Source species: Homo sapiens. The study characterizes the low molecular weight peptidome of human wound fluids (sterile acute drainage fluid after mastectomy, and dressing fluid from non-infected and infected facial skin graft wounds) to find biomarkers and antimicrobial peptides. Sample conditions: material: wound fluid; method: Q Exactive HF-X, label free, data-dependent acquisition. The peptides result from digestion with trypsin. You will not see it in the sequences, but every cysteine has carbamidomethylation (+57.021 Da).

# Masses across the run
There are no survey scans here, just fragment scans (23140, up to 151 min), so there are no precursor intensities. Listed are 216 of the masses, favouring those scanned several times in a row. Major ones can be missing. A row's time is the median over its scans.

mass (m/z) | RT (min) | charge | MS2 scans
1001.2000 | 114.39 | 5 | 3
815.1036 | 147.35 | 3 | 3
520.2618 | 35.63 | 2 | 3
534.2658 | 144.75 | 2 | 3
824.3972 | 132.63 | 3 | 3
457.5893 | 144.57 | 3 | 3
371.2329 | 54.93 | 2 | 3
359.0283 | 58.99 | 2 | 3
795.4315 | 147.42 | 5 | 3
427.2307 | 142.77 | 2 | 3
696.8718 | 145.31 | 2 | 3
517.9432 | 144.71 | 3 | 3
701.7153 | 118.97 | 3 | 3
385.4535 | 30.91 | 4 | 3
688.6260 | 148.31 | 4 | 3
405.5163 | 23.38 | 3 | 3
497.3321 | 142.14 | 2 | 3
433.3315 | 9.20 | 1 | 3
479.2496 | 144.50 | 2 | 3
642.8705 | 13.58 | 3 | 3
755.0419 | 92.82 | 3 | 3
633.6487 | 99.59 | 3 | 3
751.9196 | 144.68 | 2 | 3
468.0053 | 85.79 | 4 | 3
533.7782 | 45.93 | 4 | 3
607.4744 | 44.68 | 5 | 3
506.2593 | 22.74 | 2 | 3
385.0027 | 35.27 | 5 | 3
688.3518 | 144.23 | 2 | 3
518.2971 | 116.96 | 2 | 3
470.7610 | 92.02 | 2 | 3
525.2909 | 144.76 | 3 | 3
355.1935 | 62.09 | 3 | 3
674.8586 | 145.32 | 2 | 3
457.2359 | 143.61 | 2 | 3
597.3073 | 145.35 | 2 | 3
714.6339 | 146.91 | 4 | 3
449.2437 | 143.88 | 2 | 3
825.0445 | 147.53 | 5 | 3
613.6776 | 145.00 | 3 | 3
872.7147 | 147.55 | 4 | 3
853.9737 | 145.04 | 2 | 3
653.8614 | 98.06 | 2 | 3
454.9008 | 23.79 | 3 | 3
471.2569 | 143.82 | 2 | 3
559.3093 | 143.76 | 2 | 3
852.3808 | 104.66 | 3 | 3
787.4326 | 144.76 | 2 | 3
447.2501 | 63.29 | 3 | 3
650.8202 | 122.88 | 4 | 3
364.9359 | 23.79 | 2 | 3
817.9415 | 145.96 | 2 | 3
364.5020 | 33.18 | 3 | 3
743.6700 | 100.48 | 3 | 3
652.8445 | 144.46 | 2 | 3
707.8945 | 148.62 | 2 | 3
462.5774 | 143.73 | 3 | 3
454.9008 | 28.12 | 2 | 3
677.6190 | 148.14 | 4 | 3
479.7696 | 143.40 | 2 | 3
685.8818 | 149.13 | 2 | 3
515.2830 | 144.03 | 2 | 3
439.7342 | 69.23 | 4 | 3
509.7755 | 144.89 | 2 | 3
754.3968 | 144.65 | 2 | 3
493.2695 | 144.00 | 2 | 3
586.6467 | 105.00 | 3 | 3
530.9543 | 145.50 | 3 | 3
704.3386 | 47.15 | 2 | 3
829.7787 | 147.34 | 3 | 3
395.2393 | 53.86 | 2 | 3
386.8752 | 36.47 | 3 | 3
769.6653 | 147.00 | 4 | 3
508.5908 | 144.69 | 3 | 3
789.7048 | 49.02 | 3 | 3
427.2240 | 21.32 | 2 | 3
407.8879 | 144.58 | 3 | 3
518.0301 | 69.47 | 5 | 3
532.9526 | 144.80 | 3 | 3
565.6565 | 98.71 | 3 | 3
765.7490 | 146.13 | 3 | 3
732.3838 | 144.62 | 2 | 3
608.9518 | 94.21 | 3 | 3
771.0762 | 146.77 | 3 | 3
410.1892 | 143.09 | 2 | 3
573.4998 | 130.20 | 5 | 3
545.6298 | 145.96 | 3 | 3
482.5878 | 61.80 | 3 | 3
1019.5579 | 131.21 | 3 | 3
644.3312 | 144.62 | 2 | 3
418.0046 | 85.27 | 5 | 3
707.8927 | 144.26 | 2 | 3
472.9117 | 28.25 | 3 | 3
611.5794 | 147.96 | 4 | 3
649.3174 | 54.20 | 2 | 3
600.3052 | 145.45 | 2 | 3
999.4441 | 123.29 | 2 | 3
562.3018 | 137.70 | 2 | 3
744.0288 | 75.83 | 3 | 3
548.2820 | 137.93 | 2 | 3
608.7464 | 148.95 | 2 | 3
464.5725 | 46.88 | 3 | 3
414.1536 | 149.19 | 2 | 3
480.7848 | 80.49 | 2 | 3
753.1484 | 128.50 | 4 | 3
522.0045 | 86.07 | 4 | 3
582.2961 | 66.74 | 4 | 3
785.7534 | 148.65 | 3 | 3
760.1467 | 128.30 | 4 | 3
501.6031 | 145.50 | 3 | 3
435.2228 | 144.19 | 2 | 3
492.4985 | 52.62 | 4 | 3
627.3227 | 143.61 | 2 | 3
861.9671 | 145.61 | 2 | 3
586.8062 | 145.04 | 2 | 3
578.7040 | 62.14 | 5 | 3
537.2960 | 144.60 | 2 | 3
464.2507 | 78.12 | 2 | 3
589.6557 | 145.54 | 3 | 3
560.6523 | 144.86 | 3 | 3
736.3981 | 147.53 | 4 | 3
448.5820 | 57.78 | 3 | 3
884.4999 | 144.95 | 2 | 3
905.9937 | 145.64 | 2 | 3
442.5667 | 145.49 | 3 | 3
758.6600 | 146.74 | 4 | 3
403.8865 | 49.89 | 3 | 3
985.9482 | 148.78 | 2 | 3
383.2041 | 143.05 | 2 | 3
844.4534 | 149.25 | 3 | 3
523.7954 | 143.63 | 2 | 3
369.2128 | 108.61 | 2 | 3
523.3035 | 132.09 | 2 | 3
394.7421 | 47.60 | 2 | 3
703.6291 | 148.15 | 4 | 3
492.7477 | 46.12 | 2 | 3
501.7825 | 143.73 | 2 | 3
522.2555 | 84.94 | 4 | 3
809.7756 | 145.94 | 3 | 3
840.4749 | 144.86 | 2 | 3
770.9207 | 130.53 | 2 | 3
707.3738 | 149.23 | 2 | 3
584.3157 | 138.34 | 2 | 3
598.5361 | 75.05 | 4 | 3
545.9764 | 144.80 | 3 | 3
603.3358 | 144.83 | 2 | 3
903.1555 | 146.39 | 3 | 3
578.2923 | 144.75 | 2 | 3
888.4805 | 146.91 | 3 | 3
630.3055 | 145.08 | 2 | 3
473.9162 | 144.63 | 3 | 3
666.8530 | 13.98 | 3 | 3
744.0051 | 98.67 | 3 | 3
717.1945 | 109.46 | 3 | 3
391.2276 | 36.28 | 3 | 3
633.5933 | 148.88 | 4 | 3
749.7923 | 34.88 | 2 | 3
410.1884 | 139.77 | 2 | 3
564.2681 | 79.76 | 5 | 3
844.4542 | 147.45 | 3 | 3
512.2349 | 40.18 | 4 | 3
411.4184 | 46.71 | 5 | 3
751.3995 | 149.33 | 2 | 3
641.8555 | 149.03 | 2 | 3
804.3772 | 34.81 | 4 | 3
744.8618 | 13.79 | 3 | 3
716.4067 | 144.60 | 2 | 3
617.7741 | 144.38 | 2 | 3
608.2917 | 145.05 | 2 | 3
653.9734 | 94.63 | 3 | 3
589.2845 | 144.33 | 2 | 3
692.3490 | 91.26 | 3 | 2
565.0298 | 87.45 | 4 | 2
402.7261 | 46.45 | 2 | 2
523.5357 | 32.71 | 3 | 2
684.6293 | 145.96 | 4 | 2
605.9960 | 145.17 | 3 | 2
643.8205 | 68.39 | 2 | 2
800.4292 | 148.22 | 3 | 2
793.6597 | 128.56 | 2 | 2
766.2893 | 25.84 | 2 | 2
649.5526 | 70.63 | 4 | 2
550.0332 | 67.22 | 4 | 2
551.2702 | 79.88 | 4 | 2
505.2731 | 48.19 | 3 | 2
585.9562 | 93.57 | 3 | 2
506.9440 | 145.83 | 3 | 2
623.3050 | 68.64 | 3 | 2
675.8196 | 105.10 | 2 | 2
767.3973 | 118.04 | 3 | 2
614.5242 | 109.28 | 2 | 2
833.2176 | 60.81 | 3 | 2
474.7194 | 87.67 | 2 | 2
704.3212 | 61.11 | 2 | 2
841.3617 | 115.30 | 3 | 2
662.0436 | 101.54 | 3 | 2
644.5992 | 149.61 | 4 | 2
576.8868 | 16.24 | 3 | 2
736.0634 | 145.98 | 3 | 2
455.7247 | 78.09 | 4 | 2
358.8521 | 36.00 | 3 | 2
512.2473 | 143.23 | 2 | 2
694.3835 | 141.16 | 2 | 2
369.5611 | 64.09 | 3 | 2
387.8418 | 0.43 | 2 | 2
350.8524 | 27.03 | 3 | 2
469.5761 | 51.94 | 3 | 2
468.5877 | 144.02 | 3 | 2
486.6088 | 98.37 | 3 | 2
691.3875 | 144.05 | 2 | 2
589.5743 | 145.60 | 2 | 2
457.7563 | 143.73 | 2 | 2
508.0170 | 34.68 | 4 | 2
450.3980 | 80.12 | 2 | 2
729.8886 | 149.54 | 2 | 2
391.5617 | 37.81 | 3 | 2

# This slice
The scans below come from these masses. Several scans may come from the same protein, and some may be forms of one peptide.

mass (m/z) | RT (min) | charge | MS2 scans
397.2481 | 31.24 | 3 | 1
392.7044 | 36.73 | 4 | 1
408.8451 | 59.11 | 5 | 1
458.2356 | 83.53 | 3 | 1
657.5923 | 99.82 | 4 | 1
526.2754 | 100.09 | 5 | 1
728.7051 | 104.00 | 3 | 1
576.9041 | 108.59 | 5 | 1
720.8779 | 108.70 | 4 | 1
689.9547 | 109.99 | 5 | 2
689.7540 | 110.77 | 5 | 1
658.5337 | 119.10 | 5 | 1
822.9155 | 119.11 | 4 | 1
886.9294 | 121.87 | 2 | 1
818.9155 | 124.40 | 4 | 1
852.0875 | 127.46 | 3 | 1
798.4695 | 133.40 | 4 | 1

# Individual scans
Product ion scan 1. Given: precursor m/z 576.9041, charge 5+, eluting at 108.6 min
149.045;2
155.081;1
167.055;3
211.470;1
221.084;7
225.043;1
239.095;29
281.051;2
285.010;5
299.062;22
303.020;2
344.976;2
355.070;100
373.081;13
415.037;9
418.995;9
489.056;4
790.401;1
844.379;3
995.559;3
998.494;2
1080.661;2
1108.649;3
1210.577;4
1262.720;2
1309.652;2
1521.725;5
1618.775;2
Fragment annotation:
ion	m/z
y13	1521.73
y10	1210.58
b10	995.56
b11	1108.65
y11	1309.65
y14	1618.78
y8	998.49
b13	1262.72
b2	155.08
y6	790.40
Best match: PGVLSSRQLGLPGPPDVPDHAAYHPFR (90%)
From: Inter-alpha-trypsin inhibitor heavy chain H4 (ITIH4, Q14624)

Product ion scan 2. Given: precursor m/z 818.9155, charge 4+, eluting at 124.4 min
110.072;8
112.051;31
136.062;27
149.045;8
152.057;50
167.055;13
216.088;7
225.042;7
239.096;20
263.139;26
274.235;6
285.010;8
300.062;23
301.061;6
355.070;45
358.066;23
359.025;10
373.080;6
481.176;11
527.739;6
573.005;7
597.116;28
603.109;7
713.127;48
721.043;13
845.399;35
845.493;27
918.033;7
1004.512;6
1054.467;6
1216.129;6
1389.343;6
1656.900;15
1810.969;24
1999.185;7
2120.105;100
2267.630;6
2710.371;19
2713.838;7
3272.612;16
Fragment annotation:
ion	m/z
b20	2120.11
y2	263.14
b17	1810.97
b26	2710.37
b15	1656.90
H immonium	110.07
b23²⁺	1216.13
y9	1054.47
y9²⁺	527.74
Best match: MNFRPGVLSSRQLGLPGPPDVPDHAAYHPF (60%)
From: Inter-alpha-trypsin inhibitor heavy chain H4 (ITIH4, Q14624), if the peptide is right

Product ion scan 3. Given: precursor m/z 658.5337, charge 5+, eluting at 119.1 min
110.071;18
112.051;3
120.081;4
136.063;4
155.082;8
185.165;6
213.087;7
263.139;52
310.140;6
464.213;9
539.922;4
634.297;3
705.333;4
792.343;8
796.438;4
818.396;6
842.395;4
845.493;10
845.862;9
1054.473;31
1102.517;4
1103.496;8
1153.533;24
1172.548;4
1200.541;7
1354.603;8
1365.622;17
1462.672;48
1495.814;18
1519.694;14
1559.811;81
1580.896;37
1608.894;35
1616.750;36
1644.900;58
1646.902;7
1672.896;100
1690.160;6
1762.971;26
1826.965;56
Fragment annotation:
ion	m/z
b15	1672.90
b14	1559.81
a15	1644.90
b17	1826.97
y2	263.14
y13	1462.67
y15	1616.75
y9	1054.47
y10	1153.53
H immonium	110.07
y12	1365.62
y14	1519.69
internal PGPPD	464.21
internal PG	155.08
internal PD	213.09
b7	818.40
internal PPD	310.14
y7	842.40
y6	705.33
F immonium	120.08
y5	634.30
Best match: MNFRP[Oxidation]GVLSSRQLGLPGPPDVPDHAAYHPF (60%); M[Oxidation]NFRPGVLSSRQLGLPGPPDVPDHAAYHPF (30%)
From: Inter-alpha-trypsin inhibitor heavy chain H4 (ITIH4, Q14624)

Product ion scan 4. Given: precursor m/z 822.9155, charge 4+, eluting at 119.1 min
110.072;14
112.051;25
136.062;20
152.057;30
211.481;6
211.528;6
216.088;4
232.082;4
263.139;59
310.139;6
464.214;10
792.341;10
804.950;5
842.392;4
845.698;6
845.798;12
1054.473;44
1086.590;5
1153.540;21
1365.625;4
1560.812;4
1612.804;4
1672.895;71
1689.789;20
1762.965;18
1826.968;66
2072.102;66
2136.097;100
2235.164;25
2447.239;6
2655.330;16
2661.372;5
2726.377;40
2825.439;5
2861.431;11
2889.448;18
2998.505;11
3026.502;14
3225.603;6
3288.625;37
Fragment annotation:
ion	m/z
b20	2136.10
b15	1672.90
b17	1826.97
y2	263.14
y9	1054.47
b26	2726.38
parent	3288.63
b21	2235.16
y10	1153.54
b27	2889.45
b25	2655.33
H immonium	110.07
b28	3026.50
a27	2861.43
a28	2998.51
internal PGPPD	464.21
b23	2447.24
internal PPD	310.14
y12	1365.63
y7	842.39
Best match: MNFRP[Oxidation]GVLSSRQLGLPGPPDVPDHAAYHPF (55%); M[Oxidation]NFRPGVLSSRQLGLPGPPDVPDHAAYHPF (25%); MNFRPGVLSSRQLGLP[Oxidation]GPPDVPDHAAYHPF (10%)
From: Inter-alpha-trypsin inhibitor heavy chain H4 (ITIH4, Q14624)

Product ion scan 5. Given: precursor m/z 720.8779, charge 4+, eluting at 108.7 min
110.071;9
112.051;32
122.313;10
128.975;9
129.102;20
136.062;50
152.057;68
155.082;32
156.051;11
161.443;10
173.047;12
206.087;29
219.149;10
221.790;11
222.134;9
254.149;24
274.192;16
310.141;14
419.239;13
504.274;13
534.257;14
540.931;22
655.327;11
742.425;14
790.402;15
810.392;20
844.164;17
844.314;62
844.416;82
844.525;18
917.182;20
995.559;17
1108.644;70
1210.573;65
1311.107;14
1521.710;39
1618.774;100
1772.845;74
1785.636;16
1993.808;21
Same neutral mass as scan 1, at another charge and at about the same time. Shared peaks include that scan's b2, b10, b11, y6, y10, y13 and y14.
Fragment annotation:
ion	m/z
y14	1618.77
y7-NH3	844.42
y16	1772.85
b11	1108.64
y10	1210.57
y13	1521.71
b2	155.08
b3	254.15
b10	995.56
y6	790.40
internal PPD	310.14
y3	419.24
y11²⁺	655.33
H immonium	110.07
Best match: PGVLSSRQLGLPGPPDVPDHAAYHPFR (90%)
From: Inter-alpha-trypsin inhibitor heavy chain H4 (ITIH4, Q14624)

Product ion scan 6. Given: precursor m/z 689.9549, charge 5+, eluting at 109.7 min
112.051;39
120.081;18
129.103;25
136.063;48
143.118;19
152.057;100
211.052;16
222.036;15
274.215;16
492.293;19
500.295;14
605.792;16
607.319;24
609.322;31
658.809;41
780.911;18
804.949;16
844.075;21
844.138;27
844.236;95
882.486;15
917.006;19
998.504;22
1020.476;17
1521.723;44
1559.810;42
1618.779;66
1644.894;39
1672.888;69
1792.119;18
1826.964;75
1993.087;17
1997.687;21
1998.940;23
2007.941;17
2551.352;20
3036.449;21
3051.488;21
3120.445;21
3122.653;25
Fragment annotation:
ion	m/z
b17	1826.96
b15	1672.89
y14	1618.78
y13	1521.72
b14	1559.81
a15	1644.89
y8	998.50
F immonium	120.08
y10²⁺	605.79
Best match: MNFRP[Oxidation]GVLSSRQLGLPGPPDVPDHAAYHPFR with an M+1 precursor (20%); M[Oxidation]NFRPGVLSSRQLGLPGPPDVPDHAAYHPFR with an M+1 precursor (10%)
From: Inter-alpha-trypsin inhibitor heavy chain H4 (ITIH4, Q14624), if the peptide is right

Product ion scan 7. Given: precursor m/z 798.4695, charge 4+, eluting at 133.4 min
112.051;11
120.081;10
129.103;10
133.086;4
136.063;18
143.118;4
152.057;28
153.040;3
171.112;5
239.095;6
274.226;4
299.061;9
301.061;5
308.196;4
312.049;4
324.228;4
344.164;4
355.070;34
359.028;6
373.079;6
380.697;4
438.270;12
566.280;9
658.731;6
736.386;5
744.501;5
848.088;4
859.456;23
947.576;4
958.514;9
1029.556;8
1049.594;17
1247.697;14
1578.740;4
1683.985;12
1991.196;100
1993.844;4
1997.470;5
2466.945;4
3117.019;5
Fragment annotation:
ion	m/z
y18	1991.20
y9	1049.59
y11	1247.70
y15	1683.99
y4	438.27
y1-H2O	129.10
internal PPEEI	566.28
b10	1029.56
b7	736.39
b2	171.11
internal IPP	308.20
a2	143.12
y17²⁺	947.58
internal IPL	324.23
Best match: AVPPEEIPPVVAPPIPLLLPTPEEKKPPPK with an M+1 precursor (90%)
From: Titin (TTN, Q8WZ42)

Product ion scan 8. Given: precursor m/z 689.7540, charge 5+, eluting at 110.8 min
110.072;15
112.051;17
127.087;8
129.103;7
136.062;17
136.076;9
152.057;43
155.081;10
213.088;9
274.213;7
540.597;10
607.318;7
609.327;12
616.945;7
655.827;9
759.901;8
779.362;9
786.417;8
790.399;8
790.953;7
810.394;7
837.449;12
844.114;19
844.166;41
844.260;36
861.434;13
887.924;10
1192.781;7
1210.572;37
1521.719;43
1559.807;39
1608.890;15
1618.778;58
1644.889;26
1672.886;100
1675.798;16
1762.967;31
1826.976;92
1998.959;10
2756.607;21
Compared with scan 1, the neutral mass is about 564.25 Da heavier. Recurring here: scan 1's y6, y10, y13 and y14. Shifted by that mass: that scan's b10 to 1559.81 (b14 here), b11 to 1672.89 (b15 here), b13 to 1826.98 (b17 here).
Fragment annotation:
ion	m/z
b15	1672.89
b17	1826.98
y14	1618.78
y13	1521.72
b14	1559.81
y10	1210.57
b17-CH4SO	1762.97
a15	1644.89
y15	1675.80
b15-CH4SO	1608.89
H immonium	110.07
y7	861.43
internal PG	155.08
Y immonium	136.08
internal PD	213.09
y6	790.40
internal PG-CO	127.09
Best match: M[Oxidation]NFRPGVLSSRQLGLPGPPDVPDHAAYHPFR (85%)
From: Inter-alpha-trypsin inhibitor heavy chain H4 (ITIH4, Q14624)

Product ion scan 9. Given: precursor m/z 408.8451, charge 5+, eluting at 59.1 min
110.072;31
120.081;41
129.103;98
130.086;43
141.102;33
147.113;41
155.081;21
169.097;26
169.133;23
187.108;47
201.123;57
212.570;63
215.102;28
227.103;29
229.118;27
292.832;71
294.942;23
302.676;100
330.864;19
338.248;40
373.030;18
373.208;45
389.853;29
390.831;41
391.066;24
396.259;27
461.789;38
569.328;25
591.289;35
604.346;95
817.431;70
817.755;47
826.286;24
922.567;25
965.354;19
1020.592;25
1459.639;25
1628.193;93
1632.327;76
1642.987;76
Fragment annotation:
ion	m/z
y1-H2O	129.10
y15	1642.99
a2	201.12
y3²⁺	187.11
y3	373.21
y1-NH3	130.09
y1	147.11
y8²⁺	461.79
internal PAKV	396.26
b2	229.12
y8	922.57
y5	569.33
Best match: VEAPPAKVPEVPKKPVPEK with an M+1 precursor (90%)
From: Titin (TTN, Q8WZ42)

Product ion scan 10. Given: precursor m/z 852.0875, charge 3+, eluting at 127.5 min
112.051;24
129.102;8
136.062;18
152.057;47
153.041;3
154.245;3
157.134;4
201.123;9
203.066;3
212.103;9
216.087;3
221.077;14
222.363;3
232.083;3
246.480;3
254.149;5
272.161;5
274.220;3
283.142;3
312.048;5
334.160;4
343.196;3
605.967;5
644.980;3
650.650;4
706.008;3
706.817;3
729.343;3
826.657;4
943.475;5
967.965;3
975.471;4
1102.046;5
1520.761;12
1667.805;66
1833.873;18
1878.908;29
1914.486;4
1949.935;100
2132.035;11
Fragment annotation:
ion	m/z
b19	1949.94
b16	1667.81
b18	1878.91
y2	221.08
b15	1520.76
b21-H2O	2132.04
internal LS	201.12
internal PN	212.10
internal ALS	272.16
b22-H2O²⁺	1102.05
internal ALS-H2O	254.15
b19²⁺	975.47
y3	334.16
internal PNA	283.14
y2-H2O	203.07
internal ALSA	343.20
Best match: KVADALTNAVAHVDDM[Oxidation]PNALSALSD (90%)
From: Hemoglobin subunit alpha (HBA1, P69905) (or a close relative)

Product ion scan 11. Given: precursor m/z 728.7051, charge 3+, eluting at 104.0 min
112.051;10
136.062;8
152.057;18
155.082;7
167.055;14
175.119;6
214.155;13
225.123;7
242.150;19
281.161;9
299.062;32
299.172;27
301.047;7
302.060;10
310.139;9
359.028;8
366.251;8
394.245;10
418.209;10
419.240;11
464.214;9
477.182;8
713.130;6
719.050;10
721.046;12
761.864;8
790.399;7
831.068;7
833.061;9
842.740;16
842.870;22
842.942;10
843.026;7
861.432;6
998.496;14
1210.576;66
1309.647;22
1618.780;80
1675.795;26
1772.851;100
Compared with scan 5, the neutral mass is about 696.39 Da lighter. Shared peaks include scan 5's y3, y6, y10, y14 and y16. Moved by the same mass: that scan's b10 to 299.17 (b3 here).
Fragment annotation:
ion	m/z
y16	1772.85
y14	1618.78
y10	1210.58
b3	299.17
y15	1675.80
y11	1309.65
b2	242.15
y8	998.50
a2	214.16
y3	419.24
b4-H2O	394.25
b3-H2O	281.16
internal PPD	310.14
internal PGPPD	464.21
internal PG	155.08
y6	790.40
b2-NH3	225.12
y7	861.43
y1	175.12
Best match: QLGLPGPPDVPDHAAYHPFR (99%)
From: Inter-alpha-trypsin inhibitor heavy chain H4 (ITIH4, Q14624)

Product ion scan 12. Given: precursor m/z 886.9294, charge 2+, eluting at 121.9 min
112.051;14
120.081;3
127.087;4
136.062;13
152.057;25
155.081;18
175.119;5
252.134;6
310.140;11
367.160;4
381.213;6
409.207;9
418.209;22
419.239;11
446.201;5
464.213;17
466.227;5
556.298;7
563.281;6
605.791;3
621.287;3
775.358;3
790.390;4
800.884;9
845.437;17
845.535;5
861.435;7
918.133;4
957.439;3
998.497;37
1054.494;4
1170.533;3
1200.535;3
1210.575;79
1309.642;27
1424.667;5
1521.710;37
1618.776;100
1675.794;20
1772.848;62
Against scan 11, this peptide measures about 411.25 Da lighter. The peaks in common include that scan's y3, y6, y7, y8, y10, y11, y14 and y15.
Fragment annotation:
ion	m/z
y14	1618.78
y10	1210.58
parent	1772.85
y8	998.50
y13	1521.71
y11	1309.64
y15	1675.79
b2	155.08
b5	464.21
y3	419.24
internal PPD	310.14
y14-H2O²⁺	800.88
internal PPDV	409.21
y7	861.44
y4	556.30
b3	252.13
b6	563.28
y12	1424.67
b5-H2O	446.20
y1	175.12
a2	127.09
internal GPPD	367.16
y6	790.39
b11	1054.49
y10²⁺	605.79
b8	775.36
internal PPDVPD	621.29
F immonium	120.08
Best match: PGPPDVPDHAAYHPFR (99%)
From: Inter-alpha-trypsin inhibitor heavy chain H4 (ITIH4, Q14624)

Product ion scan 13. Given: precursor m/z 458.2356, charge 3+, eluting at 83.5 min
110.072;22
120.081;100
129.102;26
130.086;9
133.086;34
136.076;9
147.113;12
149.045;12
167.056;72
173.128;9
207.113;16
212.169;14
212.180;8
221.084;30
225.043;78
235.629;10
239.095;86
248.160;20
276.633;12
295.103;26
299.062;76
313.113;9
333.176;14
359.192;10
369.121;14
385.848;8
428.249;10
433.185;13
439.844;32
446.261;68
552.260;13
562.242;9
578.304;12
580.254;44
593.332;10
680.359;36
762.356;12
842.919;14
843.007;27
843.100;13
Fragment annotation:
ion	m/z
F immonium	120.08
y4	446.26
b4	580.25
y6	680.36
y1-H2O	129.10
y2	248.16
b3	433.19
a4	552.26
y1	147.11
b6-H2O	762.36
y4-H2O	428.25
y5	593.33
y1-NH3	130.09
b4-H2O	562.24
Best match: ERM[Oxidation]FLSFPTTK (99%)
From: Hemoglobin subunit alpha (HBA1, P69905) (or a close relative)

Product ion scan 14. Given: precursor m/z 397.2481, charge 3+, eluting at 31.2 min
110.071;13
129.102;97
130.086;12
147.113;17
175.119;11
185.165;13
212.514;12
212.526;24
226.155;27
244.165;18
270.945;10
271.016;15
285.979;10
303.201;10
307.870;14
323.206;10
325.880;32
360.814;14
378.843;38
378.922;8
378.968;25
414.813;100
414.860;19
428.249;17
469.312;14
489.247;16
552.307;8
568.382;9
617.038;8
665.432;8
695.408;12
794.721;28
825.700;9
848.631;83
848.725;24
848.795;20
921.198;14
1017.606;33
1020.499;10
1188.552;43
Fragment annotation:
ion	m/z
y1-H2O	129.10
y2-H2O	226.16
y2	244.17
y1	147.11
b4	428.25
y1-NH3	130.09
y5	568.38
y6	665.43
Best match: KVEAPPPKVPK (90%)
From: Titin (TTN, Q8WZ42)

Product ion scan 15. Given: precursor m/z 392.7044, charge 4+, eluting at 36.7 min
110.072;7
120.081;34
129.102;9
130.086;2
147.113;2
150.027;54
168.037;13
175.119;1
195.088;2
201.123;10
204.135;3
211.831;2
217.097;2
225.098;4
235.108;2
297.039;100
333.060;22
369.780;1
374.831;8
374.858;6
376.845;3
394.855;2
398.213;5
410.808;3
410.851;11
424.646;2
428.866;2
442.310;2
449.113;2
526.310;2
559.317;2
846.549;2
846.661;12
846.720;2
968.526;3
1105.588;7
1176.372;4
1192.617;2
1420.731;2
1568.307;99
Fragment annotation:
ion	m/z
F immonium	120.08
y1-H2O	129.10
y11	1105.59
H immonium	110.07
y4	398.21
y10	968.53
y2	204.14
y14	1420.73
y12	1192.62
y5	526.31
y1-NH3	130.09
y1	147.11
a2	235.11
Best match: FDLSHGSAQVKGHGK (98%)
From: Hemoglobin subunit alpha (HBA1, P69905) (or a close relative)

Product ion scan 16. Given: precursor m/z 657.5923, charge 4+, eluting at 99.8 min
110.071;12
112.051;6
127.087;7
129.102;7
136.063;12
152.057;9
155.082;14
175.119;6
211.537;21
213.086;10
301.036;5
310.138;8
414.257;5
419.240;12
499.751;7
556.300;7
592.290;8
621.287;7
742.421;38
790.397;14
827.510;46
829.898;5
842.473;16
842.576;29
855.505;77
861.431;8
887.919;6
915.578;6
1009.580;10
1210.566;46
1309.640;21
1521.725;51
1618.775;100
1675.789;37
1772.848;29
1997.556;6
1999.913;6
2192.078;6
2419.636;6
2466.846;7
Against scan 5, the neutral mass is about 253.14 Da lighter. The peaks in common include that scan's y3, y6, y10, y13, y14 and y16. Moved by the same mass: scan 5's b10 to 742.42 (b7 here), b11 to 855.51 (b8 here).
Fragment annotation:
ion	m/z
y14	1618.78
b8	855.51
y13	1521.73
a8	827.51
y10	1210.57
b7	742.42
y15	1675.79
y16	1772.85
y11	1309.64
y6	790.40
internal PG	155.08
H immonium	110.07
y3	419.24
b10	1009.58
internal PD	213.09
internal PPD	310.14
y7	861.43
internal PPDVPD	621.29
internal PG-CO	127.09
y4	556.30
y8²⁺	499.75
b21-NH3	2192.08
y1	175.12
y15-NH3²⁺	829.90
Best match: LSSRQLGLPGPPDVPDHAAYHPFR (99%)
From: Inter-alpha-trypsin inhibitor heavy chain H4 (ITIH4, Q14624)

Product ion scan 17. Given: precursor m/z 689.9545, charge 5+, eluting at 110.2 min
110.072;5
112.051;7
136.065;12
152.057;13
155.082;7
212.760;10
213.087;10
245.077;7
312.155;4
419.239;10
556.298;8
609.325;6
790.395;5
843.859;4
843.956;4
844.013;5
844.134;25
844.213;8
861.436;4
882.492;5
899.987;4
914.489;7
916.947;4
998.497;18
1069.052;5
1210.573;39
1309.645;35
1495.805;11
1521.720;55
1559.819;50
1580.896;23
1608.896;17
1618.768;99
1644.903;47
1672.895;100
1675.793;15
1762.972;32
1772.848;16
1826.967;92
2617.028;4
Fragment annotation:
ion	m/z
b15	1672.90
y14	1618.77
b17	1826.97
y13	1521.72
b14	1559.82
a15	1644.90
y10	1210.57
y11	1309.65
y8	998.50
y16	1772.85
y15	1675.79
internal PD	213.09
y3	419.24
y4	556.30
internal PG	155.08
y6	790.40
H immonium	110.07
y7	861.44
internal PDV	312.16
Best match: MNFRP[Oxidation]GVLSSRQLGLPGPPDVPDHAAYHPFR with an M+1 precursor (45%); M[Oxidation]NFRPGVLSSRQLGLPGPPDVPDHAAYHPFR with an M+1 precursor (40%)
From: Inter-alpha-trypsin inhibitor heavy chain H4 (ITIH4, Q14624)

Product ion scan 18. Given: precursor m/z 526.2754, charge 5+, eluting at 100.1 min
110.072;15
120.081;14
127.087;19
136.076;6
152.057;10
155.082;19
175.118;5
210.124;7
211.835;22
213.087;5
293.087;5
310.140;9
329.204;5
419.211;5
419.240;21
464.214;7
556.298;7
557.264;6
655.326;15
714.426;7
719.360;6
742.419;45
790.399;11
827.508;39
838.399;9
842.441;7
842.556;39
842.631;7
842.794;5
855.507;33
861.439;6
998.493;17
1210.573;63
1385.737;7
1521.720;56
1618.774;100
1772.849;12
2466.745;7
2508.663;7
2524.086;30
Same neutral mass as scan 16, at another charge and at about the same time. Recurring here: scan 16's y3, y4, y6, y7, y10, y13, y14 and y16.
Fragment annotation:
ion	m/z
y14	1618.77
y10	1210.57
y13	1521.72
b7	742.42
a8	827.51
b8	855.51
y3	419.24
internal PG-CO	127.09
internal PG	155.08
y8	998.49
H immonium	110.07
y11²⁺	655.33
F immonium	120.08
y16	1772.85
y6	790.40
y15²⁺	838.40
internal PPD	310.14
y3²⁺	210.12
internal PGPPD	464.21
y4	556.30
a7	714.43
y9²⁺	557.26
y7	861.44
Y immonium	136.08
y5	719.36
y1	175.12
internal PD	213.09
Best match: LSSRQLGLPGPPDVPDHAAYHPFR (99%)
From: Inter-alpha-trypsin inhibitor heavy chain H4 (ITIH4, Q14624)

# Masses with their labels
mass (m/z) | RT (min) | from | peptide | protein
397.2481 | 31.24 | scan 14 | KVEAPPPKVPK | TTN
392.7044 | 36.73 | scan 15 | FDLSHGSAQVKGHGK | HBA1 (or a close relative)
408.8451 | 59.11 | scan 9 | VEAPPAKVPEVPKKPVPEK with an M+1 precursor | TTN
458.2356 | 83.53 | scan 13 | ERM[Oxidation]FLSFPTTK | HBA1 (or a close relative)
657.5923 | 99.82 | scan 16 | LSSRQLGLPGPPDVPDHAAYHPFR | ITIH4
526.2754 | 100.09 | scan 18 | LSSRQLGLPGPPDVPDHAAYHPFR | ITIH4
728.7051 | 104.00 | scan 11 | QLGLPGPPDVPDHAAYHPFR | ITIH4
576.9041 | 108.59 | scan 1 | PGVLSSRQLGLPGPPDVPDHAAYHPFR | ITIH4
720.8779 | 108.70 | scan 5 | PGVLSSRQLGLPGPPDVPDHAAYHPFR | ITIH4
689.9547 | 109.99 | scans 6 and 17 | MNFRP[Oxidation]GVLSSRQLGLPGPPDVPDHAAYHPFR with an M+1 precursor (site uncertain) | ITIH4
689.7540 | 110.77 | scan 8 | M[Oxidation]NFRPGVLSSRQLGLPGPPDVPDHAAYHPFR | ITIH4
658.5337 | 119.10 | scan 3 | MNFRP[Oxidation]GVLSSRQLGLPGPPDVPDHAAYHPF (site uncertain) | ITIH4
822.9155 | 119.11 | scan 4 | MNFRP[Oxidation]GVLSSRQLGLPGPPDVPDHAAYHPF (site uncertain) | ITIH4
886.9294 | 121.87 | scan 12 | PGPPDVPDHAAYHPFR | ITIH4
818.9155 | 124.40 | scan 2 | MNFRPGVLSSRQLGLPGPPDVPDHAAYHPF (uncertain) | ITIH4, if the peptide is right
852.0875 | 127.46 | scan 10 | KVADALTNAVAHVDDM[Oxidation]PNALSALSD | HBA1 (or a close relative)
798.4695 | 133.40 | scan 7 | AVPPEEIPPVVAPPIPLLLPTPEEKKPPPK with an M+1 precursor | TTN

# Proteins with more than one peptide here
- Scans 1, 3, 4, 5, 8, 11, 12, 16, 17 and 18: 6 peptides of Inter-alpha-trypsin inhibitor heavy chain H4 (ITIH4, Q14624). These scans cover residues 658-688 of its 930 residues. Scans 2 and 6 may belong here too.
- Scans 7, 9 and 14: 3 peptides of Titin (TTN, Q8WZ42). These scans cover residues 9878-9907, 10952-10970 and 11007-11017 of its 34350 residues.
- Scans 10, 13 and 15: 3 peptides of Hemoglobin subunit alpha (HBA1, P69905). These scans cover residues 31-41 and 47-86 of its 142 residues.